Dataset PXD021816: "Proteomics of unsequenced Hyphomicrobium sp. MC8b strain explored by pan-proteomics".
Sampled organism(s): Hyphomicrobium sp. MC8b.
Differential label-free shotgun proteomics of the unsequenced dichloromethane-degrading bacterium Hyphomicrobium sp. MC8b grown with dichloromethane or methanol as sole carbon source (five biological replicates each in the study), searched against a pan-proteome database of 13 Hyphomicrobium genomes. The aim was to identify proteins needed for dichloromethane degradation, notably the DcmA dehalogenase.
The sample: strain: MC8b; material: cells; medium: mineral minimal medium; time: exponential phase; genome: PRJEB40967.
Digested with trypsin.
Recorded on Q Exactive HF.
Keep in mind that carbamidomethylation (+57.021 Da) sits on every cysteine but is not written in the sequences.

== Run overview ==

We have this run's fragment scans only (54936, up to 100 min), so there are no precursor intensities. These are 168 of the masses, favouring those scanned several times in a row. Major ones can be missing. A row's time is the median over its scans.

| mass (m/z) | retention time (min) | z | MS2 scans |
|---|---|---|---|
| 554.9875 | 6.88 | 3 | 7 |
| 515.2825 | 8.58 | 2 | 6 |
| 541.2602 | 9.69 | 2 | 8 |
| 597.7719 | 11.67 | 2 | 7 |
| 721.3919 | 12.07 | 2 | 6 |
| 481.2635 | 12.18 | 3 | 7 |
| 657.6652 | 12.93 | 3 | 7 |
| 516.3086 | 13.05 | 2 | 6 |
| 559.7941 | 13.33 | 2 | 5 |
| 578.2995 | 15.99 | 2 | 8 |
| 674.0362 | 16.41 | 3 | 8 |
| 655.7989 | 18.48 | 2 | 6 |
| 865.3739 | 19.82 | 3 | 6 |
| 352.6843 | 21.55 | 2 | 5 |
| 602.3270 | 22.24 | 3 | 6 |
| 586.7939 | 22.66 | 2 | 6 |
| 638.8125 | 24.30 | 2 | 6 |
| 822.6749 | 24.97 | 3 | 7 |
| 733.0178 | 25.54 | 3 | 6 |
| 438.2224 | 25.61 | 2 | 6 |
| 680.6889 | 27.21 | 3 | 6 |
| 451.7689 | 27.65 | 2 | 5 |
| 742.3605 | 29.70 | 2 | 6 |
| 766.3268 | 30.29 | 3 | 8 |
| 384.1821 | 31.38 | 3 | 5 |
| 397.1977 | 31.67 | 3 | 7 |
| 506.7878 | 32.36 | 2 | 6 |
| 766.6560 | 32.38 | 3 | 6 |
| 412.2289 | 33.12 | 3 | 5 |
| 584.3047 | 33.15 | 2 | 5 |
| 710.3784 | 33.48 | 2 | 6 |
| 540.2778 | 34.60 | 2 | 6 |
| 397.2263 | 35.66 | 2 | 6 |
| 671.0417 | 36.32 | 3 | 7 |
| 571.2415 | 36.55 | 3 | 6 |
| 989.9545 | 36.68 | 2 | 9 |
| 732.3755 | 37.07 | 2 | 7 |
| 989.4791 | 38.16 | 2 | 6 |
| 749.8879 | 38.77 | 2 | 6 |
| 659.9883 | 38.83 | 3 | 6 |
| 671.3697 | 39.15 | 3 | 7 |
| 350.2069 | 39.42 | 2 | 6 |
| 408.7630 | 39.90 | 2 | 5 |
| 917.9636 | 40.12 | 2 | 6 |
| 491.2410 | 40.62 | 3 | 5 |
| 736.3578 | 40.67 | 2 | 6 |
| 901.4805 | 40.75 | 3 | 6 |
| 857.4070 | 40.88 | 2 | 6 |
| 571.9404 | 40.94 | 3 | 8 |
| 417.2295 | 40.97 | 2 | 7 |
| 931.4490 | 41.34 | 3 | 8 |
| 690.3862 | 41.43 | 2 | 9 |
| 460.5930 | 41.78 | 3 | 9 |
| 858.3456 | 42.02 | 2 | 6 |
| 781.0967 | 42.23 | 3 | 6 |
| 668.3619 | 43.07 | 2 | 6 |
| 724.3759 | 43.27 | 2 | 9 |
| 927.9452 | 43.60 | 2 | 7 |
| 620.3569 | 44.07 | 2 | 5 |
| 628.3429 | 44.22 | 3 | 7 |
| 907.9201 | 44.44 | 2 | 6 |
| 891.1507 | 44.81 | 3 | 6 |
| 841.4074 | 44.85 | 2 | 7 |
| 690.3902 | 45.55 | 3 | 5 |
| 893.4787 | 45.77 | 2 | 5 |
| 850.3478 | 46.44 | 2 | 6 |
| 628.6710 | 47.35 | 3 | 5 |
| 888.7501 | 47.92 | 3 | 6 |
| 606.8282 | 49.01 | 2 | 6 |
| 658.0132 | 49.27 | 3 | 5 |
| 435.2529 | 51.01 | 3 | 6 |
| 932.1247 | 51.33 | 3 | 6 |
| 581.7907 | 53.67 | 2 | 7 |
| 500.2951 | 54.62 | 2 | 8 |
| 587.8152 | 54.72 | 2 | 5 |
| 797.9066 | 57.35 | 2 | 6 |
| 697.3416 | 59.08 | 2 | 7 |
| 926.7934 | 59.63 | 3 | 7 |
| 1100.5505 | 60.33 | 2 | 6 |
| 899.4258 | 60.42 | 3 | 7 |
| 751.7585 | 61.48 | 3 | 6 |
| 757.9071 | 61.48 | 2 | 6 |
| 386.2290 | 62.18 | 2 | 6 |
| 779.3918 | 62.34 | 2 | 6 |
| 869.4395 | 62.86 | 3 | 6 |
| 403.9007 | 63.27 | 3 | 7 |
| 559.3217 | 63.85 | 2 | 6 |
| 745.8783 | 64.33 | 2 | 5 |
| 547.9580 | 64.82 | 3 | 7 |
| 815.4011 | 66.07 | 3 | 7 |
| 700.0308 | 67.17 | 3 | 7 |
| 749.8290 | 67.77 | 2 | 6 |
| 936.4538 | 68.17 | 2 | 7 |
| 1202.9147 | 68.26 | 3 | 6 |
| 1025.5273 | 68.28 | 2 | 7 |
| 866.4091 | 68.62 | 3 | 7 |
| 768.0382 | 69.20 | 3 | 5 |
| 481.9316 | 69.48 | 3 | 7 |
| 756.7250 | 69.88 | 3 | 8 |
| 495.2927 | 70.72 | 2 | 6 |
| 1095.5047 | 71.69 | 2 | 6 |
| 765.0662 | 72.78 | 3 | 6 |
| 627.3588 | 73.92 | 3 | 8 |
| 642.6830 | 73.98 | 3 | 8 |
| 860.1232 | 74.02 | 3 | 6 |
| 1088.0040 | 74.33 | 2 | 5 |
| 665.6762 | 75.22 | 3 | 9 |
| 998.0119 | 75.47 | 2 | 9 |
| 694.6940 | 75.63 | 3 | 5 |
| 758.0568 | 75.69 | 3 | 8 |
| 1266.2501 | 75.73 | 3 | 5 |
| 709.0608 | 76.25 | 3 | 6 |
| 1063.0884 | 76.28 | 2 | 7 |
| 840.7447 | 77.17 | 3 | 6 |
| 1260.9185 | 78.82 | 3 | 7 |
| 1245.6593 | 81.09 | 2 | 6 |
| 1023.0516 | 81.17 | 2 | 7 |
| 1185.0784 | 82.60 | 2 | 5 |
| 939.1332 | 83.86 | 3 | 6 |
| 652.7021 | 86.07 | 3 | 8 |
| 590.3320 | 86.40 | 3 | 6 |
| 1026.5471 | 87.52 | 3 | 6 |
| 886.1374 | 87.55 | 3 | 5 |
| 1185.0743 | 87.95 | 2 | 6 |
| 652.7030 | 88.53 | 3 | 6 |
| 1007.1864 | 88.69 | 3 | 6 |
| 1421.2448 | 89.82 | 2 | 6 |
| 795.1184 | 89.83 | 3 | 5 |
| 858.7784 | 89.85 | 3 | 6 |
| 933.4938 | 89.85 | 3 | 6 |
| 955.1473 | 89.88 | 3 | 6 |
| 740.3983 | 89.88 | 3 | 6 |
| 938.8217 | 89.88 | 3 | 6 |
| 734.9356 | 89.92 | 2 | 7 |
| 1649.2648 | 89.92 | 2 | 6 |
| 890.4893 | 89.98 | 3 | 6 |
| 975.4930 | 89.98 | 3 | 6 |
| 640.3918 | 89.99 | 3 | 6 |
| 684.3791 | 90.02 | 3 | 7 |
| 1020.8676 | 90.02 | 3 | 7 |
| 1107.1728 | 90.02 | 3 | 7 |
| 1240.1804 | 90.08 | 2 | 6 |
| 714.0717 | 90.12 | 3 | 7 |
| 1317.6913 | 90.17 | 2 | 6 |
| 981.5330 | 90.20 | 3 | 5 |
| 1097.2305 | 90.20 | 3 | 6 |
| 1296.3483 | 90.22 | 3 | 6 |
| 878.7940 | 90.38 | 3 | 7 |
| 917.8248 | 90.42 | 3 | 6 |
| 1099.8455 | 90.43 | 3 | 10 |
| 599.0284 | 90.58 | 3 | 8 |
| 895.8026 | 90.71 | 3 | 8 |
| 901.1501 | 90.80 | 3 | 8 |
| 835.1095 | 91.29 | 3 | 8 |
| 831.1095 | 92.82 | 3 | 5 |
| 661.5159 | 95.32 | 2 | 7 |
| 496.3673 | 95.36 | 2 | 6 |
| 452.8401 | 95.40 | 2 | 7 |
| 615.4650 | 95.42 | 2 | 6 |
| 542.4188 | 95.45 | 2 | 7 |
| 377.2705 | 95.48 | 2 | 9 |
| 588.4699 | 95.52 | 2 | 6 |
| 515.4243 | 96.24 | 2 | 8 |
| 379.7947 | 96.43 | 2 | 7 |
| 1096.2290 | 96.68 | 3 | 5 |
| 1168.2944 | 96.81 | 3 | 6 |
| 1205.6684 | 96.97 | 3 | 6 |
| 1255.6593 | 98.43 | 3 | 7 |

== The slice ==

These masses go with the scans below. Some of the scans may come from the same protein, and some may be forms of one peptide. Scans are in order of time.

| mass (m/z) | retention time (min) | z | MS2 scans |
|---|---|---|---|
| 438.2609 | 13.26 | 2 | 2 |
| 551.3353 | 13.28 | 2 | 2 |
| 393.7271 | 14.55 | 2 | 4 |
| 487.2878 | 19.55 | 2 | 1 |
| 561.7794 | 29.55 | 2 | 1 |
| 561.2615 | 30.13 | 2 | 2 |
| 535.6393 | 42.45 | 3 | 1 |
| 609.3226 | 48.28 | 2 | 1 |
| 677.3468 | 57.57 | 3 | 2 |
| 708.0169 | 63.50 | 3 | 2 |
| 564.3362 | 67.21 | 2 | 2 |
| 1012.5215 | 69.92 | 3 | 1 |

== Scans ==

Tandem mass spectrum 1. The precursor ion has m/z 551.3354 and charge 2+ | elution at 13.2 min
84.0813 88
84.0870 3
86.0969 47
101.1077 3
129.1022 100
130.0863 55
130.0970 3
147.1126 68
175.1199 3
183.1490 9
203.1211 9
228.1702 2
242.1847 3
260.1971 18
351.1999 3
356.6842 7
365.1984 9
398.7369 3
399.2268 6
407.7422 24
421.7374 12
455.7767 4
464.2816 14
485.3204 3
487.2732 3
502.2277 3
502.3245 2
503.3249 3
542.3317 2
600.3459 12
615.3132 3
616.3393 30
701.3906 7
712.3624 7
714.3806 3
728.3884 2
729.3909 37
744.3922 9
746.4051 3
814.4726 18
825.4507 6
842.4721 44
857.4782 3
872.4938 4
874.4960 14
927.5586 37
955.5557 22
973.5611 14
Suggested sequence: KVTRDELLK
Reliability: almost certain
Protein: Trigger factor (tig, A0A1I7NGF0, Hyphomicrobium facile)
Ions assigned: 147.1126 (y1) | 260.1971 (y2) | 502.3245 (y4) | 874.4960 (y7) | 973.5611 (y8) | 228.1702 (b2) | 485.3204 (b4) | 600.3459 (b5) | 729.3909 (b6) | 365.1984 (b6++) | 842.4721 (b7) | 421.7374 (b7++) | 955.5557 (b8) | 129.1022 (y1-H2O) | 130.0863 (y1-NH3) | 242.1847 (y2-H2O) | 857.4782 (y7-NH3) | 712.3624 (b6-NH3) | 356.6842 (b6-NH3++) | 825.4507 (b7-NH3) | 101.1077 (a1) | 701.3906 (a6) | 814.4726 (a7) | 927.5586 (a8) | 542.3317 (precursor-H2O++) | 502.2277 (internal TRDE) | 84.0813 (K-NH3 immonium) | 86.0969 (L/I immonium)

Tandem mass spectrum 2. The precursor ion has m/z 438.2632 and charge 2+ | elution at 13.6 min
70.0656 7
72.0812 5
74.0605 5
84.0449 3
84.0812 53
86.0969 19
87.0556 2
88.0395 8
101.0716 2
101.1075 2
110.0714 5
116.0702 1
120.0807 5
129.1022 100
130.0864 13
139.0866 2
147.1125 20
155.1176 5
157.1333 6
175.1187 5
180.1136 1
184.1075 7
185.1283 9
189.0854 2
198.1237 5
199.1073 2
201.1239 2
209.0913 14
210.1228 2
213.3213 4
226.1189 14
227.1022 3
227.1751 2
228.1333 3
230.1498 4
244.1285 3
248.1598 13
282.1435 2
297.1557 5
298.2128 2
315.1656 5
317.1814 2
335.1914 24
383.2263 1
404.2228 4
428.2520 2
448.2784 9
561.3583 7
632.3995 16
Suggested sequence: DKALISTK
Reliability: almost certain
Protein: Predicted oxidoreductase (SAMN04488557_3228, A0A1I7NSC5, Hyphomicrobium facile)
Ions assigned: 147.1125 (y1) | 248.1598 (y2) | 335.1914 (y3) | 448.2784 (y4) | 561.3583 (y5) | 632.3995 (y6) | 244.1285 (b2) | 315.1656 (b3) | 428.2520 (b4) | 129.1022 (y1-H2O) | 130.0864 (y1-NH3) | 230.1498 (y2-H2O) | 317.1814 (y3-H2O) | 226.1189 (b2-H2O) | 227.1022 (b2-NH3) | 297.1557 (b3-H2O) | 88.0395 (a1) | 298.2128 (internal ALI) | 74.0605 (T immonium) | 84.0812 (K-NH3 immonium) | 86.0969 (L/I immonium) | 101.1075 (K immonium)

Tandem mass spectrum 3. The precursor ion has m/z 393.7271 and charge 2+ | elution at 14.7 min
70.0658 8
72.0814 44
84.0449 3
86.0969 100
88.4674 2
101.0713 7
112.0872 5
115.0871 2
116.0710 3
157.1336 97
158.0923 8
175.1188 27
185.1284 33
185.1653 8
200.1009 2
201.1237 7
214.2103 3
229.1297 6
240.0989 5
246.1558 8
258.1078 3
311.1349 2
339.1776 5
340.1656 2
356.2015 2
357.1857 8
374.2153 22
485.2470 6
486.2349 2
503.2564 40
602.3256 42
Suggested sequence: ALVEQAR
Reliability: highly likely
Protein: Trigger factor (tig, A0A1I7NGF0, Hyphomicrobium facile)
Ions assigned: 175.1188 (y1) | 246.1558 (y2) | 374.2153 (y3) | 503.2564 (y4) | 602.3256 (y5) | 185.1284 (b2) | 158.0923 (y1-NH3) | 229.1297 (y2-NH3) | 356.2015 (y3-H2O) | 357.1857 (y3-NH3) | 485.2470 (y4-H2O) | 486.2349 (y4-NH3) | 157.1336 (a2) | 200.1009 (internal QA) | 240.0989 (internal EQ-H2O) | 258.1078 (internal EQ) | 72.0814 (V immonium) | 84.0449 (E-H2O immonium) | 86.0969 (L/I immonium) | 101.0713 (Q immonium) | 112.0872 (R-NH3 immonium)

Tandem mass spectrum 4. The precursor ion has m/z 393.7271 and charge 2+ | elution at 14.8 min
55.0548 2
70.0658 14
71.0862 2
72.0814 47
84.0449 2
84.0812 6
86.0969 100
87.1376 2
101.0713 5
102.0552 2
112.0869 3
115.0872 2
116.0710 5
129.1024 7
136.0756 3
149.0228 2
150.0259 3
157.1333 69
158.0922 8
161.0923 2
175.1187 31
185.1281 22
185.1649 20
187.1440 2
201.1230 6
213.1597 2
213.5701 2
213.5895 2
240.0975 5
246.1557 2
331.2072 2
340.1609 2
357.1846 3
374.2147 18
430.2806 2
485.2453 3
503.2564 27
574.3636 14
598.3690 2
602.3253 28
The same precursor as scan 3 and at about the same time. Recurring here: that scan's b2, y1, y2, y3, y4 and y5.
Suggested sequence: ALVEQAR
Reliability: highly likely
Protein: Trigger factor (tig, A0A1I7NGF0, Hyphomicrobium facile)
Ions assigned: 175.1187 (y1) | 246.1557 (y2) | 374.2147 (y3) | 503.2564 (y4) | 602.3253 (y5) | 185.1281 (b2) | 158.0922 (y1-NH3) | 357.1846 (y3-NH3) | 485.2453 (y4-H2O) | 157.1333 (a2) | 185.1649 (internal LV-CO) | 213.1597 (internal LV) | 72.0814 (V immonium) | 84.0449 (E-H2O immonium) | 86.0969 (L/I immonium) | 101.0713 (Q immonium) | 102.0552 (E immonium) | 112.0869 (R-NH3 immonium)

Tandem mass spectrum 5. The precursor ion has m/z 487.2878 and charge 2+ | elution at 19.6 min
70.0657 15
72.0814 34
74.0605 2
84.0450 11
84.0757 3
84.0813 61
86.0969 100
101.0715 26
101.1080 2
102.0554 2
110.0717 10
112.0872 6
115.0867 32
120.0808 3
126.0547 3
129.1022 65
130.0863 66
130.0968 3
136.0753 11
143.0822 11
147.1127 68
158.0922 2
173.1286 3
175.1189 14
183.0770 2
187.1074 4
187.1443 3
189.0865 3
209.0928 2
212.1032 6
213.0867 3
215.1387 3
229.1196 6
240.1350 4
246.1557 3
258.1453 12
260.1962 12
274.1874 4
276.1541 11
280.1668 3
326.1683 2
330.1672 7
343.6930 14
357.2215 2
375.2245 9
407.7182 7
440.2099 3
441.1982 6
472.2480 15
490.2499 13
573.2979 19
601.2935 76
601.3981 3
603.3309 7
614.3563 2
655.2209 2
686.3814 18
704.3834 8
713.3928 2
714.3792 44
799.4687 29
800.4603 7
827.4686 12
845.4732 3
Against scan 1, this peptide measures about 128.10 Da lighter. Shared peaks include that scan's y1 and y2. Moved by the same mass: scan 1's b4 to 357.2215 (b3 here), b5 to 472.2480 (b4 here), b6 to 601.2935 (b5 here), b7 to 714.3792 (b6 here), b8 to 827.4686 (b7 here).
Suggested sequence: VTRDELLK
Reliability: highly likely
Protein: Trigger factor (tig, A0A1I7NGF0, Hyphomicrobium facile)
Ions assigned: 147.1127 (y1) | 260.1962 (y2) | 357.2215 (b3) | 472.2480 (b4) | 601.2935 (b5) | 714.3792 (b6) | 827.4686 (b7) | 129.1022 (y1-H2O) | 130.0863 (y1-NH3) | 173.1286 (a2) | 573.2979 (a5) | 686.3814 (a6) | 799.4687 (a7) | 72.0814 (V immonium) | 74.0605 (T immonium) | 84.0450 (E-H2O immonium) | 84.0813 (K-NH3 immonium) | 86.0969 (L/I immonium) | 101.1080 (K immonium) | 102.0554 (E immonium) | 112.0872 (R-NH3 immonium)

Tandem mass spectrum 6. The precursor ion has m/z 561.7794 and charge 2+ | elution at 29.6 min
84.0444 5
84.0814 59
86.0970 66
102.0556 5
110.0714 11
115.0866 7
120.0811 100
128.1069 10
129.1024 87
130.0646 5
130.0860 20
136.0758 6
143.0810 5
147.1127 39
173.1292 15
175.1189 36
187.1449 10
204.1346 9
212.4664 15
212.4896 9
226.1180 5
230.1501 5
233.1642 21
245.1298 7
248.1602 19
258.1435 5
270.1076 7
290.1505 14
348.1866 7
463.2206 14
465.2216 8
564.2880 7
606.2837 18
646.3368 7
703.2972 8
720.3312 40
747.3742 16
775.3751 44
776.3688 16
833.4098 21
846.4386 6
Suggested sequence: AAFLNSTQDR
Reliability: highly likely
Protein: DNA helicase RecQ (SAMN04488557_2581, A0A1I7NL93, Hyphomicrobium facile)
Ions assigned: 175.1189 (y1) | 606.2837 (y5) | 720.3312 (y6) | 143.0810 (b2) | 290.1505 (b3) | 833.4098 (b8) | 703.2972 (y6-NH3) | 115.0866 (a2) | 84.0444 (Q-NH3 immonium) | 86.0970 (L/I immonium) | 120.0811 (F immonium)

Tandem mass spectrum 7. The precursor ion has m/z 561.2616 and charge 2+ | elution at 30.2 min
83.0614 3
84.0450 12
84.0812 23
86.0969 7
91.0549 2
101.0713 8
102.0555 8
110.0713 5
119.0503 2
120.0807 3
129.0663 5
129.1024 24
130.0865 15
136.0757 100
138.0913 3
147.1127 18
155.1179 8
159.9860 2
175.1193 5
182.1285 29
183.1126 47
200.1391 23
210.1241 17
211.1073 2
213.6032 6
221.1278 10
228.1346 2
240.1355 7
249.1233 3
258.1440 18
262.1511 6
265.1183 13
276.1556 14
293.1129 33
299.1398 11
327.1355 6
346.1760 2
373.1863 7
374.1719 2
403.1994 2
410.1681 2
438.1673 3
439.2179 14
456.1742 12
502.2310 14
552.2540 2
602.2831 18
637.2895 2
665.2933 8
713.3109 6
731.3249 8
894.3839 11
Suggested sequence: QVYEYYEK
Reliability: almost certain
Protein: Trigger factor (tig, A0A1I7NGF0, Hyphomicrobium facile)
Ions assigned: 147.1127 (y1) | 276.1556 (y2) | 439.2179 (y3) | 602.2831 (y4) | 731.3249 (y5) | 894.3839 (y6) | 228.1346 (b2) | 129.1024 (y1-H2O) | 130.0865 (y1-NH3) | 258.1440 (y2-H2O) | 713.3109 (y5-H2O) | 210.1241 (b2-H2O) | 211.1073 (b2-NH3) | 373.1863 (b3-H2O) | 374.1719 (b3-NH3) | 502.2310 (b4-H2O) | 665.2933 (b5-H2O) | 101.0713 (a1) | 200.1391 (a2) | 552.2540 (precursor-H2O++) | 265.1183 (internal YE-CO) | 293.1129 (internal YE) | 299.1398 (internal YY-CO) | 327.1355 (internal YY) | 438.1673 (internal YEY-H2O) | 456.1742 (internal YEY) | 84.0450 (E-H2O immonium) | 84.0812 (K-NH3 immonium) | 102.0555 (E immonium) | 136.0757 (Y immonium)

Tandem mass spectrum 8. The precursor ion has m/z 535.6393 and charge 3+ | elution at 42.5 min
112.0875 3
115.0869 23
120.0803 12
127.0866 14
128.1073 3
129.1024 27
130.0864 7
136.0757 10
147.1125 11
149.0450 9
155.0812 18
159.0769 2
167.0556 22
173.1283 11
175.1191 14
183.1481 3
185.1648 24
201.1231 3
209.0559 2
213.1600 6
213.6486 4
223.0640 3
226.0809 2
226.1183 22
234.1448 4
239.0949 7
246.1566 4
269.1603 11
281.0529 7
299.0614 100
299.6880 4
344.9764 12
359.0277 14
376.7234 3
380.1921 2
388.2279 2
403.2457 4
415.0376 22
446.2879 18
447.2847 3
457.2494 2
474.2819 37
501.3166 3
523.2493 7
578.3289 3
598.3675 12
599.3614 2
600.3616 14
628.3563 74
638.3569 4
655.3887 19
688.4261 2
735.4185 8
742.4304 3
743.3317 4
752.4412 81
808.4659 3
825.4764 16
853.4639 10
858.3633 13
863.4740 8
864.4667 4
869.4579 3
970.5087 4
Suggested sequence: unknown

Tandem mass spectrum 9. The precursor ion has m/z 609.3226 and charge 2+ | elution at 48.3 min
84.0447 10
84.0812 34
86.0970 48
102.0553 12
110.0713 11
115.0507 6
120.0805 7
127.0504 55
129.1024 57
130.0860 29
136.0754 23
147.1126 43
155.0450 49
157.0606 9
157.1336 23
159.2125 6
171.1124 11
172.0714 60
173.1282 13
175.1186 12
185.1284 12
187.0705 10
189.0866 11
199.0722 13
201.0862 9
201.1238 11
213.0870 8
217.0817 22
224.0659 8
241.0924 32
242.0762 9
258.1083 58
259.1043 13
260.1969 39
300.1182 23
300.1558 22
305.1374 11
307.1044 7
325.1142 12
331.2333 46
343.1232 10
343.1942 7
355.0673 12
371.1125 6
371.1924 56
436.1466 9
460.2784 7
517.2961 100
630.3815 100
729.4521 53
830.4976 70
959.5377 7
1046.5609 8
Suggested sequence: GNSETVLGEALK
Reliability: almost certain
Protein: Predicted oxidoreductase (SAMN04488557_3228, A0A1I7NSC5, Hyphomicrobium facile)
Ions assigned: 147.1126 (y1) | 260.1969 (y2) | 331.2333 (y3) | 460.2784 (y4) | 517.2961 (y5) | 630.3815 (y6) | 729.4521 (y7) | 830.4976 (y8) | 959.5377 (y9) | 1046.5609 (y10) | 172.0714 (b2) | 259.1043 (b3) | 129.1024 (y1-H2O) | 130.0860 (y1-NH3) | 155.0450 (b2-NH3) | 241.0924 (b3-H2O) | 242.0762 (b3-NH3) | 157.1336 (internal AL-CO) | 171.1124 (internal LG) | 173.1282 (internal TV-CO) | 185.1284 (internal AL) | 187.0705 (internal GE) | 189.0866 (internal SE-CO) | 199.0722 (internal SE-H2O) | 201.0862 (internal EA) | 201.1238 (internal TV) | 217.0817 (internal SE) | 258.1083 (internal GEA) | 300.1558 (internal LGE) | 371.1924 (internal LGEA) | 84.0447 (E-H2O immonium) | 84.0812 (K-NH3 immonium) | 86.0970 (L/I immonium) | 102.0553 (E immonium)

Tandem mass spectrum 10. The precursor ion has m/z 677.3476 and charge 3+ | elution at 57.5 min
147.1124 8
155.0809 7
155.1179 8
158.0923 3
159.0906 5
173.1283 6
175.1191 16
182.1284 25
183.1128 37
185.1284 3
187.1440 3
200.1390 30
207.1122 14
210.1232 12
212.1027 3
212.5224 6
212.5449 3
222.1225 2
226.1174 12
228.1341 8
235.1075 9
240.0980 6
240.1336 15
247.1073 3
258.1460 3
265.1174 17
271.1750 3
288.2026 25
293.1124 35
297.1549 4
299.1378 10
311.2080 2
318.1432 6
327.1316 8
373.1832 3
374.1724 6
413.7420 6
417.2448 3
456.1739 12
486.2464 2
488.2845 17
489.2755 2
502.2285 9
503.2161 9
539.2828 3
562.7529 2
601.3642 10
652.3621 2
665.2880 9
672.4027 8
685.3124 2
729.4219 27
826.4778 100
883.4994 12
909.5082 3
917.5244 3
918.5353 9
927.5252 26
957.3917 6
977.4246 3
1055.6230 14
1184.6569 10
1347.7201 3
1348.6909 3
Against scan 7, this peptide measures about 908.51 Da heavier. The peaks in common include that scan's b2. Moved by the same mass: scan 7's y1 to 1055.6230 (y10 here), y2 to 1184.6569 (y11 here), y3 to 1347.7201 (y12 here).
Suggested sequence: QVYEYYEKTPGALAELR
Reliability: almost certain
Protein: Trigger factor (tig, A0A1I7NGF0, Hyphomicrobium facile)
Ions assigned: 175.1191 (y1) | 288.2026 (y2) | 417.2448 (y3) | 488.2845 (y4) | 601.3642 (y5) | 672.4027 (y6) | 729.4219 (y7) | 826.4778 (y8) | 413.7420 (y8++) | 927.5252 (y9) | 1055.6230 (y10) | 1184.6569 (y11) | 1347.7201 (y12) | 228.1341 (b2) | 158.0923 (y1-NH3) | 271.1750 (y2-NH3) | 909.5082 (y9-H2O) | 210.1232 (b2-H2O) | 373.1832 (b3-H2O) | 374.1724 (b3-NH3) | 502.2285 (b4-H2O) | 503.2161 (b4-NH3) | 665.2880 (b5-H2O) | 957.3917 (b7-H2O) | 200.1390 (a2) | 155.0809 (internal PG) | 185.1284 (internal AL) | 226.1174 (internal PGA) | 240.1336 (internal EK-H2O) | 258.1460 (internal EK) | 265.1174 (internal YE-CO) | 293.1124 (internal YE) | 299.1378 (internal YY-CO) | 327.1316 (internal YY) | 456.1739 (internal YEY) | 539.2828 (internal PGALAE)

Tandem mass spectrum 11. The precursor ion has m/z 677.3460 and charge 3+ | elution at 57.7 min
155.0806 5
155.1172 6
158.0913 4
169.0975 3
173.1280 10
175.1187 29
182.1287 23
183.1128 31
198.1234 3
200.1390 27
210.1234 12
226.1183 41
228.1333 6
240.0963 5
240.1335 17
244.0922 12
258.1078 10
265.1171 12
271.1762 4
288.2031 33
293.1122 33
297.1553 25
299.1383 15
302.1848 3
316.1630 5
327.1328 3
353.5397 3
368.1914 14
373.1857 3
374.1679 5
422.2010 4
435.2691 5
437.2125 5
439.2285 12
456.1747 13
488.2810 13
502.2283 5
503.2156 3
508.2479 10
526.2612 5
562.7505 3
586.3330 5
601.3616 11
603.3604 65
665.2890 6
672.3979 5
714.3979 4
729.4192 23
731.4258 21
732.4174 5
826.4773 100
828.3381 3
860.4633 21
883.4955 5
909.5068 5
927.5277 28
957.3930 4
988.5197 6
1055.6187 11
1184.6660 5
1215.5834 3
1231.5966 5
The same precursor as scan 10 and at about the same time. Shared peaks include that scan's y4, y5, y6, y7, y8, y9, y10 and y11.
Suggested sequence: QVYEYYEKTPGALAELR
Reliability: almost certain
Protein: Trigger factor (tig, A0A1I7NGF0, Hyphomicrobium facile)
Ions assigned: 175.1187 (y1) | 288.2031 (y2) | 488.2810 (y4) | 601.3616 (y5) | 672.3979 (y6) | 729.4192 (y7) | 826.4773 (y8) | 927.5277 (y9) | 1055.6187 (y10) | 1184.6660 (y11) | 228.1333 (b2) | 158.0913 (y1-NH3) | 271.1762 (y2-NH3) | 909.5068 (y9-H2O) | 210.1234 (b2-H2O) | 373.1857 (b3-H2O) | 374.1679 (b3-NH3) | 502.2283 (b4-H2O) | 503.2156 (b4-NH3) | 665.2890 (b5-H2O) | 957.3930 (b7-H2O) | 200.1390 (a2) | 155.0806 (internal PG) | 226.1183 (internal PGA) | 265.1171 (internal YE-CO) | 293.1122 (internal YE) | 299.1383 (internal YY-CO) | 327.1328 (internal YY) | 456.1747 (internal YEY)

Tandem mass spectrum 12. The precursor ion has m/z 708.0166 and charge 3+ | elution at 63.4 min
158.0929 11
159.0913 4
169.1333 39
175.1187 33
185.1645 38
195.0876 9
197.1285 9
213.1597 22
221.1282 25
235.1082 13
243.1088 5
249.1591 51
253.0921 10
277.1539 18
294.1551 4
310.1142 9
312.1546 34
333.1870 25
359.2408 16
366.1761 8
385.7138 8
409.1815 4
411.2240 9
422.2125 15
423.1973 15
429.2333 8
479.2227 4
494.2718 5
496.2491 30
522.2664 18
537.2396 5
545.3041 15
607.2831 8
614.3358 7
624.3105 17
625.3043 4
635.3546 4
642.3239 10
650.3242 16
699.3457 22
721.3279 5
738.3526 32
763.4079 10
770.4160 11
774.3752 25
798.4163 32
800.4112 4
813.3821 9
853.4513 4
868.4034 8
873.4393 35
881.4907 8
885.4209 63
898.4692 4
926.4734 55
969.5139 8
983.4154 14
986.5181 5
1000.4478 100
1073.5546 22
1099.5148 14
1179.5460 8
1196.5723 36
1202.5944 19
Suggested sequence: YLLDHGVQPVDFNQYGTR
Reliability: almost certain
Ions assigned: 175.1187 (y1) | 333.1870 (y3) | 496.2491 (y4) | 624.3105 (y5) | 738.3526 (y6) | 885.4209 (y7) | 1000.4478 (y8) | 1099.5148 (y9) | 1196.5723 (y10) | 277.1539 (b2) | 642.3239 (b5) | 699.3457 (b6) | 798.4163 (b7) | 926.4734 (b8) | 158.0929 (y1-NH3) | 479.2227 (y4-NH3) | 607.2831 (y5-NH3) | 721.3279 (y6-NH3) | 983.4154 (y8-NH3) | 1179.5460 (y10-NH3) | 249.1591 (a2) | 770.4160 (a7) | 169.1333 (internal PV-CO) | 195.0876 (internal HG) | 197.1285 (internal PV) | 243.1088 (internal NQ) | 253.0921 (internal DH) | 294.1551 (internal HGV) | 310.1142 (internal DHG) | 312.1546 (internal PVD) | 366.1761 (internal LDH) | 409.1815 (internal DHGV) | 422.2125 (internal HGVQ) | 423.1973 (internal LDHG)

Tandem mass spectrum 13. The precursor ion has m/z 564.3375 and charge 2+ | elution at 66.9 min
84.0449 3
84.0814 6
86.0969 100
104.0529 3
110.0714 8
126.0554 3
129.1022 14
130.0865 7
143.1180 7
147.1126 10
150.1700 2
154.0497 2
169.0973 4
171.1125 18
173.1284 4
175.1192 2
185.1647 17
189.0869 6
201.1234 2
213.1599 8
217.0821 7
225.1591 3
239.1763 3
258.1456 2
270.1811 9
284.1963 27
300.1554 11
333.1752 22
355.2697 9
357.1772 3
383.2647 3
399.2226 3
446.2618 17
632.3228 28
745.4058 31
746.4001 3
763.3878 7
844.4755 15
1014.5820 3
Suggested sequence: LGLVIGEIGEK
Reliability: almost certain
Protein: Trigger factor (tig, A0A1I7NGF0, Hyphomicrobium facile)
Ions assigned: 147.1126 (y1) | 333.1752 (y3) | 446.2618 (y4) | 632.3228 (y6) | 745.4058 (y7) | 844.4755 (y8) | 1014.5820 (y10) | 171.1125 (b2) | 284.1963 (b3) | 383.2647 (b4) | 129.1022 (y1-H2O) | 130.0865 (y1-NH3) | 258.1456 (y2-H2O) | 143.1180 (a2) | 355.2697 (a4) | 185.1647 (internal LV-CO) | 213.1599 (internal LV) | 270.1811 (internal GLV) | 300.1554 (internal IGE) | 357.1772 (internal GEIG) | 399.2226 (internal VIGE) | 84.0449 (E-H2O immonium) | 84.0814 (K-NH3 immonium) | 86.0969 (L/I immonium)

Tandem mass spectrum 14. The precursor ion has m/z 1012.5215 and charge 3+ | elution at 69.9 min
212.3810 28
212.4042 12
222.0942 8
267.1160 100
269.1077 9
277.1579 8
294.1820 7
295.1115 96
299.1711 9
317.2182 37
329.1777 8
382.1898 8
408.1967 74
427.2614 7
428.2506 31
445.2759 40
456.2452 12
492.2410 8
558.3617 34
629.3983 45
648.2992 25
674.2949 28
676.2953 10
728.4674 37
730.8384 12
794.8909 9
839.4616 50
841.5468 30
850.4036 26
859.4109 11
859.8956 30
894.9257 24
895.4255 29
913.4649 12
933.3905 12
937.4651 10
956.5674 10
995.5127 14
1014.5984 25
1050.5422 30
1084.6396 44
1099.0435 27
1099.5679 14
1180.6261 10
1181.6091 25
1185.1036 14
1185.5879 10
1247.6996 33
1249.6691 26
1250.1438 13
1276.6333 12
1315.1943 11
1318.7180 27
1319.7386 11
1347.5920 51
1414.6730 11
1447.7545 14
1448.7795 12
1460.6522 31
Suggested sequence: MYLMHAADREEIKEAYAGDIVALQGLK
Reliability: highly likely
Ions assigned: 317.2182 (y3) | 445.2759 (y4) | 558.3617 (y5) | 629.3983 (y6) | 728.4674 (y7) | 841.5468 (y8) | 956.5674 (y9) | 1084.6396 (y11) | 1247.6996 (y12) | 1318.7180 (y13) | 1180.6261 (y22++) | 295.1115 (b2) | 408.1967 (b3) | 676.2953 (b5) | 933.3905 (b8) | 1347.5920 (b11) | 674.2949 (b11++) | 1460.6522 (b12) | 730.8384 (b12++) | 794.8909 (b13++) | 859.4109 (b14++) | 894.9257 (b15++) | 428.2506 (y4-NH3) | 850.4036 (b14-H2O++) | 267.1160 (a2) | 648.2992 (a5) | 269.1077 (internal MH) | 299.1711 (internal LQG) | 382.1898 (internal LMH) | 895.4255 (b15++ M+1)

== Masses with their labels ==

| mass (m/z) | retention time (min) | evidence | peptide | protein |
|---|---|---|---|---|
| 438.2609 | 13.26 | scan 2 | DKALISTK | Predicted oxidoreductase (A0A1I7NSC5) |
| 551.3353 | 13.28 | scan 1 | KVTRDELLK | tig |
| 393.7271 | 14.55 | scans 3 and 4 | ALVEQAR | tig |
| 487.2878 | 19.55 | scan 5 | VTRDELLK | tig |
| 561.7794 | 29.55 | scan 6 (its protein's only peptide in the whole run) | AAFLNSTQDR | DNA helicase RecQ (A0A1I7NL93) (rests on one peptide) |
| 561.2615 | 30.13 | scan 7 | QVYEYYEK | tig |
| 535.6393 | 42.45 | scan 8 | unknown | - |
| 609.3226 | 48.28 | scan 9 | GNSETVLGEALK | Predicted oxidoreductase (A0A1I7NSC5) |
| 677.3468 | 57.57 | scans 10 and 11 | QVYEYYEKTPGALAELR | tig |
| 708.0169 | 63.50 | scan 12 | YLLDHGVQPVDFNQYGTR | - |
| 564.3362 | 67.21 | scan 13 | LGLVIGEIGEK | tig |
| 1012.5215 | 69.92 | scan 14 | MYLMHAADREEIKEAYAGDIVALQGLK | - |

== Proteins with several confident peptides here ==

- Scans 1, 3, 4, 5, 7, 10, 11 and 13: 6 peptides of Trigger factor (tig, A0A1I7NGF0, Hyphomicrobium facile). These scans cover residues 361-371, 384-390, 398-414 and 436-444 of its 452 residues.
- Scans 2 and 9: 2 peptides of Predicted oxidoreductase (SAMN04488557_3228, A0A1I7NSC5, Hyphomicrobium facile). These scans cover residues 65-76 and 80-87 of its 341 residues.